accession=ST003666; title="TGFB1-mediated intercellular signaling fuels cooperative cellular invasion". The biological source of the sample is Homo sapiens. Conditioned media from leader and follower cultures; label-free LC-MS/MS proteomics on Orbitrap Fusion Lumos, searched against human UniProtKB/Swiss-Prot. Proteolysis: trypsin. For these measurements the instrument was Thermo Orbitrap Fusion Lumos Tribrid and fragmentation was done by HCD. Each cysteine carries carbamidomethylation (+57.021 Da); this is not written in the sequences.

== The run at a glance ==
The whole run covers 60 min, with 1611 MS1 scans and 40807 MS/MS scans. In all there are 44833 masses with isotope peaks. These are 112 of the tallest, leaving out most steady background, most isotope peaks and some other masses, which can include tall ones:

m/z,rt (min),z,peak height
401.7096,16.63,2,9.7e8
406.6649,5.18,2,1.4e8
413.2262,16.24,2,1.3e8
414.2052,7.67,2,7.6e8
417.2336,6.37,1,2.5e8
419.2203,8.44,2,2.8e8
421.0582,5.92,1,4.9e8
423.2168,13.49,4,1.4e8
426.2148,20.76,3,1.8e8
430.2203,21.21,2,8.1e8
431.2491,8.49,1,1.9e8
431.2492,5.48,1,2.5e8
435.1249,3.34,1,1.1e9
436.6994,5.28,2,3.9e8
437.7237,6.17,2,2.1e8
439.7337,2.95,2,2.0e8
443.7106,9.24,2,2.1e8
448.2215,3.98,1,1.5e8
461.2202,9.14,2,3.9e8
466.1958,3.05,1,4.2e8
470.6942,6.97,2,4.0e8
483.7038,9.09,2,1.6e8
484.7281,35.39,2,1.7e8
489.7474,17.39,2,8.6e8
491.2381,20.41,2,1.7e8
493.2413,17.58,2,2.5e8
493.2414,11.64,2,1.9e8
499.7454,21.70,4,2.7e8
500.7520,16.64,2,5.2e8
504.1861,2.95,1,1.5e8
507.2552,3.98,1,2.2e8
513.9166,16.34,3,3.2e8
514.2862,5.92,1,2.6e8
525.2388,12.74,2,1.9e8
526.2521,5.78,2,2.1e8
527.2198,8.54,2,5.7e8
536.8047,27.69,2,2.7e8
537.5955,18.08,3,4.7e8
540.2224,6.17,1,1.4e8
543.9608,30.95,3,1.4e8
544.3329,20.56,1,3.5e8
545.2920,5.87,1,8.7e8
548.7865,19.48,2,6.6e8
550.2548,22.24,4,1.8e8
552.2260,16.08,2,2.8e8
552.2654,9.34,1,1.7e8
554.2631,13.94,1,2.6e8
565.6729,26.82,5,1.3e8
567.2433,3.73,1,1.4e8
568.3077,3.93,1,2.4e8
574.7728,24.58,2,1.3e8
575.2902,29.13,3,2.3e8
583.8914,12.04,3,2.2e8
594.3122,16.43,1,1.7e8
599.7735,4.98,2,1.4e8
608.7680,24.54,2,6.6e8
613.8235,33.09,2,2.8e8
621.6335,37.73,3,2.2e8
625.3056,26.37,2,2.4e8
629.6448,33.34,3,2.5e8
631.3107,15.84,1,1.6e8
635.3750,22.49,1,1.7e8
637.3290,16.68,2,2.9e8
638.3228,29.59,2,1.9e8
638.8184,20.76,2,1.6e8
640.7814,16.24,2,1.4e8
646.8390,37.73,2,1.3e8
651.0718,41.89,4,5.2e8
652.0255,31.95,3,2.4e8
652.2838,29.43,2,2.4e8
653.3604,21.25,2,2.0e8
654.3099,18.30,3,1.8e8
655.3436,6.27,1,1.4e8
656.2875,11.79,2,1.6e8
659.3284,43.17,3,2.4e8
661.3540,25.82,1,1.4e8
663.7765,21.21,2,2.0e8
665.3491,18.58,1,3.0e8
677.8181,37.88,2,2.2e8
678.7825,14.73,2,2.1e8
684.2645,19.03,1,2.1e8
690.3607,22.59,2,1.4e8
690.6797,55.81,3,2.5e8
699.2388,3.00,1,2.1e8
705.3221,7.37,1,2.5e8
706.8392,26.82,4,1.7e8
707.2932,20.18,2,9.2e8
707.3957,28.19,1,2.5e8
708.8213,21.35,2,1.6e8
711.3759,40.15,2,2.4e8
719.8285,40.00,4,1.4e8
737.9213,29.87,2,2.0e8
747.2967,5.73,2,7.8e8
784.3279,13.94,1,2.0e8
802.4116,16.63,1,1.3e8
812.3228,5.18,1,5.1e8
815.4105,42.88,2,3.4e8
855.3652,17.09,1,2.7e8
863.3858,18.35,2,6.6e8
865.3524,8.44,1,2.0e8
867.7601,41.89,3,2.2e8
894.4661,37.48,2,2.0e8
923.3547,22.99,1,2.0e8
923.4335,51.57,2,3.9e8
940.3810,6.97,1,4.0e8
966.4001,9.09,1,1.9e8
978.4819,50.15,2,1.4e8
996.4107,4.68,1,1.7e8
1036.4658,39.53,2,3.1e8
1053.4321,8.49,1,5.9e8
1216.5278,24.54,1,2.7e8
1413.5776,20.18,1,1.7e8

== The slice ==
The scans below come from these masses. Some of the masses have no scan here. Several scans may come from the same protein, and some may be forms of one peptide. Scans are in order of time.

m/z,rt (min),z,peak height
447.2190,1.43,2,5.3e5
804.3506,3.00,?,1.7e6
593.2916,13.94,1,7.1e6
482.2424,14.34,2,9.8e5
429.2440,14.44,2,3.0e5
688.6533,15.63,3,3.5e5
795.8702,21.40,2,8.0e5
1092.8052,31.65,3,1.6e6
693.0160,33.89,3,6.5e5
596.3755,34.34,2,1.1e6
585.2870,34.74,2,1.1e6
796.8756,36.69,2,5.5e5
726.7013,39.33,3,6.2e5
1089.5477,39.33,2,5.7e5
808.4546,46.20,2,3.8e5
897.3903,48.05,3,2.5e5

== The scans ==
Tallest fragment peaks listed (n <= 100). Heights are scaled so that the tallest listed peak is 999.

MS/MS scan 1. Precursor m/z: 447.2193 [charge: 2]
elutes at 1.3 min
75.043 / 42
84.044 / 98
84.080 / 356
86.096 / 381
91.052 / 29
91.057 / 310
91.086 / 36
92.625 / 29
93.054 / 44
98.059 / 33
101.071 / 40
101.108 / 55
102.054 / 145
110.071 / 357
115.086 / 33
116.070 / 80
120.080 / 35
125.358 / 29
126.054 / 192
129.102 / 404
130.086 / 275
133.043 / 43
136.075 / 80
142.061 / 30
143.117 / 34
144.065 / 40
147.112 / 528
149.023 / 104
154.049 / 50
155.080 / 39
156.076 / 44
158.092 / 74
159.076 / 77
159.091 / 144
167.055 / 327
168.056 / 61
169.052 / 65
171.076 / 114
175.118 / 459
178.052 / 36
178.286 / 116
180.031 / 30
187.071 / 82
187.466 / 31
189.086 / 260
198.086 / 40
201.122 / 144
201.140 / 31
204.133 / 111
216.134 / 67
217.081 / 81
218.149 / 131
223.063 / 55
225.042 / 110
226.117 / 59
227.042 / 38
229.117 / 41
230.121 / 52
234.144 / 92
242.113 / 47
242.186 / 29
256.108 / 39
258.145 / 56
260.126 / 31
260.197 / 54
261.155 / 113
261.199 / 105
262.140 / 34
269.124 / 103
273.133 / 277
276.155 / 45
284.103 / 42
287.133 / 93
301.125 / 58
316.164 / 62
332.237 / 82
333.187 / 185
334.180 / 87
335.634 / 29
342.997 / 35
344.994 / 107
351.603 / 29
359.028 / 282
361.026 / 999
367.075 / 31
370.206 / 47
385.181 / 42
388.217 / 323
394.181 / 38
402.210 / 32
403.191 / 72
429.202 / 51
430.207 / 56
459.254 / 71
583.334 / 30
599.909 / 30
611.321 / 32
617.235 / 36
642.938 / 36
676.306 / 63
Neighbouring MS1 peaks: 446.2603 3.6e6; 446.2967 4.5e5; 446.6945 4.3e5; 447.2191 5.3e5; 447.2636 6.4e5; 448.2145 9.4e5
Fragment assignments: nothing assigned
Interpretation: unassigned

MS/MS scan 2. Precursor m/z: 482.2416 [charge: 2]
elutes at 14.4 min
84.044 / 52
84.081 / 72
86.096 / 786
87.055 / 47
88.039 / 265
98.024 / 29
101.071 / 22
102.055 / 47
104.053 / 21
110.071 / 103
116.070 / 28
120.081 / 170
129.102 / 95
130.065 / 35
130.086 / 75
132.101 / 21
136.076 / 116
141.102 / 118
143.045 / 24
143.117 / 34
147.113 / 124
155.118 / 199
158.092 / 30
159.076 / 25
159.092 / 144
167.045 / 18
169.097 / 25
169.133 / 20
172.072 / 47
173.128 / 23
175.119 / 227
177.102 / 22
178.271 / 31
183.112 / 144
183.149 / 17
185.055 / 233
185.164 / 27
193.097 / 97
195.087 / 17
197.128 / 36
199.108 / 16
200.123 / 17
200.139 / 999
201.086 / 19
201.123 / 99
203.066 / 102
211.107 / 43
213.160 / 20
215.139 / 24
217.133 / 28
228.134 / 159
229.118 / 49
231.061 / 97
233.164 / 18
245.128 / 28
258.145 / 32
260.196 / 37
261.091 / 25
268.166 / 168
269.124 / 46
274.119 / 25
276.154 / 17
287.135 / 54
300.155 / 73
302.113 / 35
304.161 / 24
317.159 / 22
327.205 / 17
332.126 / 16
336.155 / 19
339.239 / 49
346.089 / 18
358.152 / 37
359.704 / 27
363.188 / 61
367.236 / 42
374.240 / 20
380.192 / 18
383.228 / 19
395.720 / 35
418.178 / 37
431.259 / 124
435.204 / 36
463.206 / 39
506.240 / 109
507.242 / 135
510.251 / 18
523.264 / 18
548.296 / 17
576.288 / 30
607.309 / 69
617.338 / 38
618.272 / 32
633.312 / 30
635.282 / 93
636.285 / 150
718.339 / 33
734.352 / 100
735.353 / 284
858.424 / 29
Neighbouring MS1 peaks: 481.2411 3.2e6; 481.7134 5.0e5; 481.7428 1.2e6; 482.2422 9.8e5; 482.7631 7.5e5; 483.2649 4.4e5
Fragment assignments:
mz,ion
147.11,y1
276.15,y2
363.19,y3
510.25,y4
607.31,y5
304.16,y5(2+)
228.13,b2
129.10,y1-H2O
130.09,y1-NH3
258.15,y2-H2O
718.34,y6-H2O
211.11,b2-NH3
87.06,a1
200.14,a2
84.04,imm E-H2O
84.08,imm K-NH3
86.10,imm L/I
102.06,imm E
120.08,imm F
Interpretation: NLEPFSEK
Probability: 0.90
Other candidates: none in contention

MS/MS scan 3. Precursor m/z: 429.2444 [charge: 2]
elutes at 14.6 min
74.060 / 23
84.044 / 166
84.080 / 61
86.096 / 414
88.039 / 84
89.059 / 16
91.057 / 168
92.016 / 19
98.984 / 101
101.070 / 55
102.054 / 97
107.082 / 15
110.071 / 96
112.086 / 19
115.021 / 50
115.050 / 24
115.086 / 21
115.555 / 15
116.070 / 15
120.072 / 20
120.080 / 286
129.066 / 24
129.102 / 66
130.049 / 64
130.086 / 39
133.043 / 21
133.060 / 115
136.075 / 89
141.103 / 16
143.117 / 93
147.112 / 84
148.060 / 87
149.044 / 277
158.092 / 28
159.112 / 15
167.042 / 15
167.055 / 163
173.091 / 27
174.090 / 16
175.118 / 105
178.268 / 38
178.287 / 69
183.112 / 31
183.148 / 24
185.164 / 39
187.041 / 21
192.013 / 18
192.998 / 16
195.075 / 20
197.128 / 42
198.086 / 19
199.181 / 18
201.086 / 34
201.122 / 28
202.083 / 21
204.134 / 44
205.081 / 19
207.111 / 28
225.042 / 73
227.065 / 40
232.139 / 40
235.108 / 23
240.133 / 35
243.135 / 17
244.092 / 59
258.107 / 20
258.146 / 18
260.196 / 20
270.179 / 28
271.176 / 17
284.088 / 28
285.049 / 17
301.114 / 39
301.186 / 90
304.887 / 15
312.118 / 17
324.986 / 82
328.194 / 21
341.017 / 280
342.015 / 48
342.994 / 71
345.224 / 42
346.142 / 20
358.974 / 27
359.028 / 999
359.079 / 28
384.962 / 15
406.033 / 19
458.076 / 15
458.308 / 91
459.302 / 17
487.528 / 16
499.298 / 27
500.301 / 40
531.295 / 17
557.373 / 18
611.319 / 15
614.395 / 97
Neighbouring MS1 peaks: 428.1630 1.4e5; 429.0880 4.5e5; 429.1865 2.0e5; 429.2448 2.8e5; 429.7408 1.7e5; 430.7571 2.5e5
Fragment assignments:
mz,ion
175.12,y1
232.14,y2
345.22,y3
458.31,y4
557.37,y5
614.40,y6
244.09,b2
301.11,b3
158.09,y1-NH3
328.19,y3-NH3
227.07,b2-NH3
284.09,b3-NH3
88.04,a1
84.04,imm Q-NH3
86.10,imm L/I
101.07,imm Q
112.09,imm R-NH3
Interpretation: DQGVLLGR
Probability: 0.85
Other candidates: none in contention

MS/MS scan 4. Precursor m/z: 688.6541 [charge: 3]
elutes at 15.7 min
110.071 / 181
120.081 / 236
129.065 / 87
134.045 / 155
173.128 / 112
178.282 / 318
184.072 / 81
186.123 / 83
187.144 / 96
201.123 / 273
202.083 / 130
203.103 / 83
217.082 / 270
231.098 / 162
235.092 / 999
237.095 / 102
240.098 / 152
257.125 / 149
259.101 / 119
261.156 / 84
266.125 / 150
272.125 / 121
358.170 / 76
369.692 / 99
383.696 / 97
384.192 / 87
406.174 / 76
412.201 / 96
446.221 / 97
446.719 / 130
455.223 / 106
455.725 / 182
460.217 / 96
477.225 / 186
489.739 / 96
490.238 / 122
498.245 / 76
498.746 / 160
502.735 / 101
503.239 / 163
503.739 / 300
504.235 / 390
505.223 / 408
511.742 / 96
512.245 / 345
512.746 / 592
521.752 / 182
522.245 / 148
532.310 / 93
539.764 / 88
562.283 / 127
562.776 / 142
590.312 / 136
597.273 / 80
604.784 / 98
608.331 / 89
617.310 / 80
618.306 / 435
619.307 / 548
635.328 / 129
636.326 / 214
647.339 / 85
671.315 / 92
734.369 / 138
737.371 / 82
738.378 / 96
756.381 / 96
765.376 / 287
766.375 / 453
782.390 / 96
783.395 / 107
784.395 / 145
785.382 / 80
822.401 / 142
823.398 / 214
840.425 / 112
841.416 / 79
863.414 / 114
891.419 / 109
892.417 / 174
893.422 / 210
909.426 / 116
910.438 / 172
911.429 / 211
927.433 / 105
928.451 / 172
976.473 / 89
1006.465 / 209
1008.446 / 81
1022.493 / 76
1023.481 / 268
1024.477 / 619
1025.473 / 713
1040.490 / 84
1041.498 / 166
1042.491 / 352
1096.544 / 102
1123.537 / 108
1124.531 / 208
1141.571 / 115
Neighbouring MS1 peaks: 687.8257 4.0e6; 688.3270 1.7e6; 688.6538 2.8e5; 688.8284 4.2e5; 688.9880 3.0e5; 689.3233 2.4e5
Fragment assignments: nothing assigned
Interpretation: unknown

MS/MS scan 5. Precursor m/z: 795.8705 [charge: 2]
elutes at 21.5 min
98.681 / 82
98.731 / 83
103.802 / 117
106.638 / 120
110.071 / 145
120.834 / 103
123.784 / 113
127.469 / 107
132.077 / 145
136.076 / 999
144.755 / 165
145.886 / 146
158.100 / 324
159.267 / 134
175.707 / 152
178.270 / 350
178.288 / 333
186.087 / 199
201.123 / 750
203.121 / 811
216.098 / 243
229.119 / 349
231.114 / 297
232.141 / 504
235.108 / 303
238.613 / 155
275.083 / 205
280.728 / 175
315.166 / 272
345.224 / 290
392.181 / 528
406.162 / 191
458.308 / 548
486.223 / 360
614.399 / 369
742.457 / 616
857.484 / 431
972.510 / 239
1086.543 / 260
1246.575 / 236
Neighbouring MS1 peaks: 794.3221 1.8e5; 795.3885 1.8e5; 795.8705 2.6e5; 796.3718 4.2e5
Relative to scan 3, the neutral mass is about 733.25 Da heavier. Recurring here: that scan's y2, y3, y4 and y6.
Fragment assignments:
mz,ion
232.14,y2
345.22,y3
458.31,y4
614.40,y6
742.46,y7
857.48,y8
972.51,y9
1086.54,y10
1246.58,y11
231.11,b2
203.12,a2
Interpretation: MVNCNDDQGVLLGR
Probability: 0.99
Other candidates: none in contention

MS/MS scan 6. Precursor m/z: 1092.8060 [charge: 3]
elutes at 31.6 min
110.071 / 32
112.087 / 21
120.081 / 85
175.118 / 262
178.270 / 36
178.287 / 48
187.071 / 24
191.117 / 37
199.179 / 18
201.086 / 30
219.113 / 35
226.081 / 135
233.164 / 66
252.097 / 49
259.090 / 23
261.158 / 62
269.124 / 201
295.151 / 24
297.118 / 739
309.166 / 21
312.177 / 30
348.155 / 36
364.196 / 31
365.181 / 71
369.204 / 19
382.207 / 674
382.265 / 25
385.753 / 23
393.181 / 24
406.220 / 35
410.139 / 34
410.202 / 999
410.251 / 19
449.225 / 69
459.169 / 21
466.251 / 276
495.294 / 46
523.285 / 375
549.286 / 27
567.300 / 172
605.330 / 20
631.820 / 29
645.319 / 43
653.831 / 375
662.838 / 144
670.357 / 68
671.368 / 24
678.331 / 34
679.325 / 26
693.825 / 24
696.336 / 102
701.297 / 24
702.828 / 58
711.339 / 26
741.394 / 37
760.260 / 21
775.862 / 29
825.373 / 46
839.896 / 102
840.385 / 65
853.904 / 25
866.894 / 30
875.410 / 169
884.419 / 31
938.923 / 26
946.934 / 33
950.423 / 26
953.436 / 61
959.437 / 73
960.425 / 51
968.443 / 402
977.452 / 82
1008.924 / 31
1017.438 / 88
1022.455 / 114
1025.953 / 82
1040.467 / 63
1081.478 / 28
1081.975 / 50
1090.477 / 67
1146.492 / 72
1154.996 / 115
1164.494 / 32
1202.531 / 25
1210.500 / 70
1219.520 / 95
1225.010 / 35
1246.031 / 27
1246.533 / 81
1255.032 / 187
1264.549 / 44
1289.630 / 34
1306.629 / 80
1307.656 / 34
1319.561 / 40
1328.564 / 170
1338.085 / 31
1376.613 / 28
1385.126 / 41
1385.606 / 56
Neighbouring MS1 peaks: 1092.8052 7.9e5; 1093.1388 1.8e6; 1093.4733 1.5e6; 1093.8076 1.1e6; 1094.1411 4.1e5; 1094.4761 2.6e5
Fragment assignments: nothing assigned
Interpretation: no confident match

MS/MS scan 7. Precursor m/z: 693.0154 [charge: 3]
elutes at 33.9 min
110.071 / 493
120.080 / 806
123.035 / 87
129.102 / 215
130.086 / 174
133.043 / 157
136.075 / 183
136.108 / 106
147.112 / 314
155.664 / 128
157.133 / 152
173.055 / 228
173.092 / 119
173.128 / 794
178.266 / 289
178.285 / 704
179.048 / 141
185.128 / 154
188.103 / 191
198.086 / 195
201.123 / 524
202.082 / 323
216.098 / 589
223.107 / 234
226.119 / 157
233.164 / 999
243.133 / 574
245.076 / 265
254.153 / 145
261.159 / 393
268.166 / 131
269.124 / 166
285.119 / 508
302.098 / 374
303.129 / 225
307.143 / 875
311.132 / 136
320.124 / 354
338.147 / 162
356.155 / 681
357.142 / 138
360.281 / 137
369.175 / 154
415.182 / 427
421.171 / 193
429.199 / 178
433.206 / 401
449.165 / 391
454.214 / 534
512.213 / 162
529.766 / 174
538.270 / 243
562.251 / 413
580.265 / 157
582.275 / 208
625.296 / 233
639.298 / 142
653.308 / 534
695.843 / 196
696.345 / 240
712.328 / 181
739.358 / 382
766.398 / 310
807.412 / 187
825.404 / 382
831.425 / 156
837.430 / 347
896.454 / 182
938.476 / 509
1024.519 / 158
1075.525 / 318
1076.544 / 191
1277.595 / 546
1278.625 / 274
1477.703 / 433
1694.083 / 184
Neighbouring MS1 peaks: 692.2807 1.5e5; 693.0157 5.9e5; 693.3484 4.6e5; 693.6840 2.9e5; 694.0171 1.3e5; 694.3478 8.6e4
Fragment assignments:
mz,ion
147.11,y1
307.14,y2
454.21,y3
582.28,y4
653.31,y5
766.40,y6
837.43,y7
938.48,y8
1075.53,y9
538.27,y9(2+)
1277.60,y11
639.30,y11(2+)
695.84,y12(2+)
1477.70,y13
739.36,y13(2+)
831.43,y15(2+)
201.12,b2
129.10,y1-H2O
130.09,y1-NH3
529.77,y9-NH3(2+)
173.13,a2
285.12,internal SNT-H2O
303.13,internal SNT
110.07,imm H
120.08,imm F
133.04,imm C(cam)
696.35,y12(2+) M+1
Interpretation: ISNTAISISDHTALAQFCK
Probability: 0.99
Other candidates: none in contention

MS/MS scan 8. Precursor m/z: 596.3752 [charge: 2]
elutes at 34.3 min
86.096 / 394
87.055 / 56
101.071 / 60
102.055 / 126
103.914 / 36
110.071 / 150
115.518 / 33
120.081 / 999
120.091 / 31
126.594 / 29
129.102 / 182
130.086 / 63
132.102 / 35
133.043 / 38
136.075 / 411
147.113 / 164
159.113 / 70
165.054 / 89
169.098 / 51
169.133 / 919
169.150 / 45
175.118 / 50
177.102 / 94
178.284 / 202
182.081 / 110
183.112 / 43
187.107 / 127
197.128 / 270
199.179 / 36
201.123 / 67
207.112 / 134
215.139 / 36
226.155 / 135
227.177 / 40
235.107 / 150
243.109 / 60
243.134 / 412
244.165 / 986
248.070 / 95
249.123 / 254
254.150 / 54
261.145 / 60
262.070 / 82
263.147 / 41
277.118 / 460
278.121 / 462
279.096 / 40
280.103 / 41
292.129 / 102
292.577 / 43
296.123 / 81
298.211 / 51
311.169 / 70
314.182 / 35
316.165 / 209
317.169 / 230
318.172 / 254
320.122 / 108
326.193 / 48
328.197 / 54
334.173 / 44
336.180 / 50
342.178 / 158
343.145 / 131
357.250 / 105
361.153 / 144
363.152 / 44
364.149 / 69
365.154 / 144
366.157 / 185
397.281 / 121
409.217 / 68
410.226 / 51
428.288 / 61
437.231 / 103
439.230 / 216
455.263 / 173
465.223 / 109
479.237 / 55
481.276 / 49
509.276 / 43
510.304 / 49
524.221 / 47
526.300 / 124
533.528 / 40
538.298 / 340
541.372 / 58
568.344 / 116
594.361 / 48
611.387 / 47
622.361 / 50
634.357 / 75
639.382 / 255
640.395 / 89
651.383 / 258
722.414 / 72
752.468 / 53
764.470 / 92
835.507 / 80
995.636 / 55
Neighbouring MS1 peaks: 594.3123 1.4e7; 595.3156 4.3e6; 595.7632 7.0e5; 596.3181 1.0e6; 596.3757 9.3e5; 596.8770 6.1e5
Fragment assignments:
mz,ion
147.11,y1
244.17,y2
357.25,y3
995.64,y9
197.13,b2
835.51,b8
129.10,y1-H2O
130.09,y1-NH3
226.16,y2-H2O
169.13,a2
509.28,internal PKGPE
86.10,imm L/I
102.06,imm E
Interpretation: VPKGPEVKLPK
Probability: 0.85
Other candidates: none in contention

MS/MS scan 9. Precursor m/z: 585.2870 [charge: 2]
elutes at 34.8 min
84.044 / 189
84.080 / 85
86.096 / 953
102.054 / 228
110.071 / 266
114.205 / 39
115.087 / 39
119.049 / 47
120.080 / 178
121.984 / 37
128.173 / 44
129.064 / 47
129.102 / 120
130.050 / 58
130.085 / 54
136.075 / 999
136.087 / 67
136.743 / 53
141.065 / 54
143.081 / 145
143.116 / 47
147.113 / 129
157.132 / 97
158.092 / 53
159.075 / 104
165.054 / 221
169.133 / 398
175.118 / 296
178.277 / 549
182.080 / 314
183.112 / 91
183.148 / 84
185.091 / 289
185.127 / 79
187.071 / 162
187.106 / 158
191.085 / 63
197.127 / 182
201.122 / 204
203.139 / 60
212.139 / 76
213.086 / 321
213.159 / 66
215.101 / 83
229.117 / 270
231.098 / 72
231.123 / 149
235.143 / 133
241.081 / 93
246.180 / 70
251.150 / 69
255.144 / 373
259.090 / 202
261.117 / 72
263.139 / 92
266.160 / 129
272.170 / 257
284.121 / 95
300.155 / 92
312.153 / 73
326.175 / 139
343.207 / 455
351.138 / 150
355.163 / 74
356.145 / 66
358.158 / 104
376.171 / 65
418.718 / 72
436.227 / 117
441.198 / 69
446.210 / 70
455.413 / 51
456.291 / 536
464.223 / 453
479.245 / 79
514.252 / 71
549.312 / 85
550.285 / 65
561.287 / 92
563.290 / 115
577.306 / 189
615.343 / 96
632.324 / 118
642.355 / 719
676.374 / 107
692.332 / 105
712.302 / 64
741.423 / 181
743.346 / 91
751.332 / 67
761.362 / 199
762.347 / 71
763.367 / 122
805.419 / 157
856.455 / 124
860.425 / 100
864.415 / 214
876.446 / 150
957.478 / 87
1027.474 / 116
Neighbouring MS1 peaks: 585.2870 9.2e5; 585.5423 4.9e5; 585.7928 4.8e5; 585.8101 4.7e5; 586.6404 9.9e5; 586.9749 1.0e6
Fragment assignments:
mz,ion
147.11,y1
246.18,y2
561.29,y5
632.32,y6
761.36,y7
860.43,y8
957.48,y9
479.25,y9(2+)
213.09,b2
129.10,y1-H2O
130.09,y1-NH3
743.35,y7-H2O
185.09,a2
84.04,imm E-H2O
84.08,imm K-NH3
102.05,imm E
Interpretation: PDPVEAGEEVK
Probability: 0.90
Other candidates: none in contention

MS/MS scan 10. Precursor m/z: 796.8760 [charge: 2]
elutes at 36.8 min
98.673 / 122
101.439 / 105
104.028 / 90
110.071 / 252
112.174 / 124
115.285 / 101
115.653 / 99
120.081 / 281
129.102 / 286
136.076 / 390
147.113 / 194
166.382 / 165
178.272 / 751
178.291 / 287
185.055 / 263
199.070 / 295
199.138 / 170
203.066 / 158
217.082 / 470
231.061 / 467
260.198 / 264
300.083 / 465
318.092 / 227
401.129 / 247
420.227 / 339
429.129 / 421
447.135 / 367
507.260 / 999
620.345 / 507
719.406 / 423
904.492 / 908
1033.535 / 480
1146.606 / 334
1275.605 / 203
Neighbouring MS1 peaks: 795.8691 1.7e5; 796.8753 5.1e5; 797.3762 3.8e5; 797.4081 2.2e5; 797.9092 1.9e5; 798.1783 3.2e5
Fragment assignments:
mz,ion
147.11,y1
260.20,y2
420.23,y3
507.26,y4
620.35,y5
719.41,y6
904.49,y8
1033.54,y9
231.06,b2
318.09,b3
447.14,b4
129.10,y1-H2O
300.08,b3-H2O
429.13,b4-H2O
203.07,a2
199.07,internal SE-H2O
217.08,internal SE
Interpretation: DDSELEGQVISCLK
Probability: 0.99
Other candidates: none in contention

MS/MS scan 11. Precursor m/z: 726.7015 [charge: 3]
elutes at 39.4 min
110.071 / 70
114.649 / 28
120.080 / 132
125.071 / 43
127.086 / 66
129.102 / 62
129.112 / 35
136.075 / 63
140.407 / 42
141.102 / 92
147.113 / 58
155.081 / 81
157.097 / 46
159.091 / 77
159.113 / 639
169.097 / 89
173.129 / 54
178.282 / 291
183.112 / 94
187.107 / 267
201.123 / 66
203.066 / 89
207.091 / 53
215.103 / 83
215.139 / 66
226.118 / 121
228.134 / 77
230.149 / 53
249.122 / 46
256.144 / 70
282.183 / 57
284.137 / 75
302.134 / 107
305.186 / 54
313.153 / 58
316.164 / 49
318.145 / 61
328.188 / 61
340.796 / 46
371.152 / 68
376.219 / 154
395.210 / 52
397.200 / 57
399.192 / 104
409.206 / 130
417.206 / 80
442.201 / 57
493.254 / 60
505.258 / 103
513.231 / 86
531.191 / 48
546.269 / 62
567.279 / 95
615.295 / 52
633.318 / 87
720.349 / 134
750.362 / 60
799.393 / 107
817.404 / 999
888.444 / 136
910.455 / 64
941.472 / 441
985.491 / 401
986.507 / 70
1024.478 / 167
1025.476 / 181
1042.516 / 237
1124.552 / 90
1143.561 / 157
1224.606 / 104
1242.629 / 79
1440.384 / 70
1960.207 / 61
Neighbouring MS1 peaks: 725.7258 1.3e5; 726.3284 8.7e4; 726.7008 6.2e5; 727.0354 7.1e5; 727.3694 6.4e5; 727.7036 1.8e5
Fragment assignments:
mz,ion
147.11,y1
305.19,y3
376.22,y4
505.26,y5
633.32,y6
720.35,y7
817.40,y8
409.21,y8(2+)
888.44,y9
985.49,y10
493.25,y10(2+)
1042.52,y11
1143.56,y12
1242.63,y13
187.11,b2
302.13,b3
750.36,b7
129.10,y1-H2O
230.15,y2-H2O
799.39,y8-H2O
1025.48,y11-NH3
1224.61,y13-H2O
169.10,b2-H2O
371.15,b4-H2O
159.11,a2
127.09,internal GP-CO
155.08,internal GP
173.13,internal SL-CO
183.11,internal SL-H2O
201.12,internal SL
203.07,internal DS
215.10,internal VD
215.14,internal LT
226.12,internal GPA
249.12,internal TF
313.15,internal PSQ
513.23,internal PSQEA
120.08,imm F
Interpretation: SVDSLTFSVVTGPAPSQEAGTK
Probability: 0.99
Other candidates: none in contention

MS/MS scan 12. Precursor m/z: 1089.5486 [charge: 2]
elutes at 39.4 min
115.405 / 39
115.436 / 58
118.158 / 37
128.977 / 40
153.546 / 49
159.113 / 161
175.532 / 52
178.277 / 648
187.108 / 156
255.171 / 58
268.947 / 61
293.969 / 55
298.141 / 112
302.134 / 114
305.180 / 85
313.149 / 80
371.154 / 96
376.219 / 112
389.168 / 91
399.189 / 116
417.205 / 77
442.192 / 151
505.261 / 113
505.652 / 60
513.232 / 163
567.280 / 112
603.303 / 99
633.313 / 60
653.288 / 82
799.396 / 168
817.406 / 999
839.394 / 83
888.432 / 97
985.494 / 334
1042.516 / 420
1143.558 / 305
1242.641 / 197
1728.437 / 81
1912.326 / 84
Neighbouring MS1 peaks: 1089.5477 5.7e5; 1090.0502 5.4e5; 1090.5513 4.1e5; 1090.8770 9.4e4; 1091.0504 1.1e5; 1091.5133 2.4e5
The same neutral mass as scan 11, at another charge and at about the same time. The peaks in common include that scan's y5, y6, y8, y9, y10, y11, y12 and y13.
Fragment assignments:
mz,ion
305.18,y3
376.22,y4
505.26,y5
633.31,y6
817.41,y8
888.43,y9
985.49,y10
1042.52,y11
1143.56,y12
1242.64,y13
187.11,b2
302.13,b3
389.17,b4
603.30,b6
799.40,y8-H2O
371.15,b4-H2O
159.11,a2
313.15,internal PSQ
442.19,internal PSQE
513.23,internal PSQEA
Interpretation: SVDSLTFSVVTGPAPSQEAGTK
Probability: 0.99
Other candidates: none in contention

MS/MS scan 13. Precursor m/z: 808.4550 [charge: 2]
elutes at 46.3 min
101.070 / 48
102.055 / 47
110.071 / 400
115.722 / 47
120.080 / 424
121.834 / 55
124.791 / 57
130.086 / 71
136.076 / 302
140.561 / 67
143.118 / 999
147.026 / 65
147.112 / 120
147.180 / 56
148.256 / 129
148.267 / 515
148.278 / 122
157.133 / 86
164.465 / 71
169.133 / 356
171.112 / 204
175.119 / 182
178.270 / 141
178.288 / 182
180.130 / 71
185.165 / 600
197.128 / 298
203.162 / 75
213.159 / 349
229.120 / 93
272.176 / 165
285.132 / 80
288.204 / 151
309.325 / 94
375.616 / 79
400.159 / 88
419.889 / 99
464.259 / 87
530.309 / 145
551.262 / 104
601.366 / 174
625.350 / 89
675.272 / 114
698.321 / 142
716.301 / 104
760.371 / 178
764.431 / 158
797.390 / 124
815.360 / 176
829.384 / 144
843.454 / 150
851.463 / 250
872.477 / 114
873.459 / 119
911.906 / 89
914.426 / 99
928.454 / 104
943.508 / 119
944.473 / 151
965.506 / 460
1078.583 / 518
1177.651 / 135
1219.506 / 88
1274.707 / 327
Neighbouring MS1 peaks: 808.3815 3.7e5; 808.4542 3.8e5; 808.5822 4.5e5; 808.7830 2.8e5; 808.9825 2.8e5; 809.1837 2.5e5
Fragment assignments:
mz,ion
175.12,y1
601.37,y5
764.43,y6
851.46,y7
965.51,y8
1078.58,y9
1177.65,y10
1274.71,y11
213.16,b2
185.17,a2
102.06,imm E
136.08,imm Y
Interpretation: LVEPVINSYLLAER
Probability: 0.99
Other candidates: none in contention

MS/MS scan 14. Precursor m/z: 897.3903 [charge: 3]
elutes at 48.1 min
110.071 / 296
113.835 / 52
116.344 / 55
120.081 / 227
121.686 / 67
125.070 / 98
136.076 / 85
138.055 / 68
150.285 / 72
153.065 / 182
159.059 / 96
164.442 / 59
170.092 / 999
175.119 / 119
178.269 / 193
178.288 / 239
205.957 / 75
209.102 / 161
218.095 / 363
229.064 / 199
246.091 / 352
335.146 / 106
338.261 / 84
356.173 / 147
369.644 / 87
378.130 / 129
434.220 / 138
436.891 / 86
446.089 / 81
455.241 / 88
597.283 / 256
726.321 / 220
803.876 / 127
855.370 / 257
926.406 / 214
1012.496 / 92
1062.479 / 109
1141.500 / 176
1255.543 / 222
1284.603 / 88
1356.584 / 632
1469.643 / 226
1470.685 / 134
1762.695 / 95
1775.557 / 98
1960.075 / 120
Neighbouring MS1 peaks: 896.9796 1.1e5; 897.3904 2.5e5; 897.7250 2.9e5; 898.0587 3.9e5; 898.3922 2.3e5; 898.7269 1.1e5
Fragment assignments:
mz,ion
175.12,y1
335.15,y2
434.22,y3
597.28,y4
726.32,y5
855.37,y6
926.41,y7
1141.50,y9
1255.54,y10
1356.58,y11
803.88,y13(2+)
246.09,b2
209.10,y3-NH3(2+)
229.06,b2-NH3
218.10,a2
356.17,internal FAH
378.13,internal DFD
455.24,internal VFAH
110.07,imm H
120.08,imm F
136.08,imm Y
Interpretation: NMGSDFDVFAHITNNTAEEYVCR
Probability: 0.99
Other candidates: none in contention

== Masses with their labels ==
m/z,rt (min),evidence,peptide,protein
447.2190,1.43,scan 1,unassigned,-
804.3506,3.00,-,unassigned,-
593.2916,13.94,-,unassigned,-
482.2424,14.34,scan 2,NLEPFSEK,TGM2
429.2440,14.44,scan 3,DQGVLLGR,TGM2
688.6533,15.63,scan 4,unassigned,-
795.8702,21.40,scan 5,MVNCNDDQGVLLGR,TGM2
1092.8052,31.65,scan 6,unassigned,-
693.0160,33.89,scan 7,ISNTAISISDHTALAQFCK,GART
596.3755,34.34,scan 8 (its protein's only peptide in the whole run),VPKGPEVKLPK,PRX (rests on one peptide)
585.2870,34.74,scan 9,PDPVEAGEEVK,TGM2
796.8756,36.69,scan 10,DDSELEGQVISCLK,GLG1
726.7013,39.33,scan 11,SVDSLTFSVVTGPAPSQEAGTK,TGM2
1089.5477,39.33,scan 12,SVDSLTFSVVTGPAPSQEAGTK,TGM2
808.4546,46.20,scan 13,LVEPVINSYLLAER,TGM2
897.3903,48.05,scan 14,NMGSDFDVFAHITNNTAEEYVCR,TGM2

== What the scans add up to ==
- Scans 2, 3, 5, 9, 11, 12, 13 and 14: 7 peptides of Protein-glutamine gamma-glutamyltransferase 2 (TGM2, P21980). These scans cover residues 53-74, 227-240, 484-506, 533-540, 567-580 and 639-649 of its 687 residues.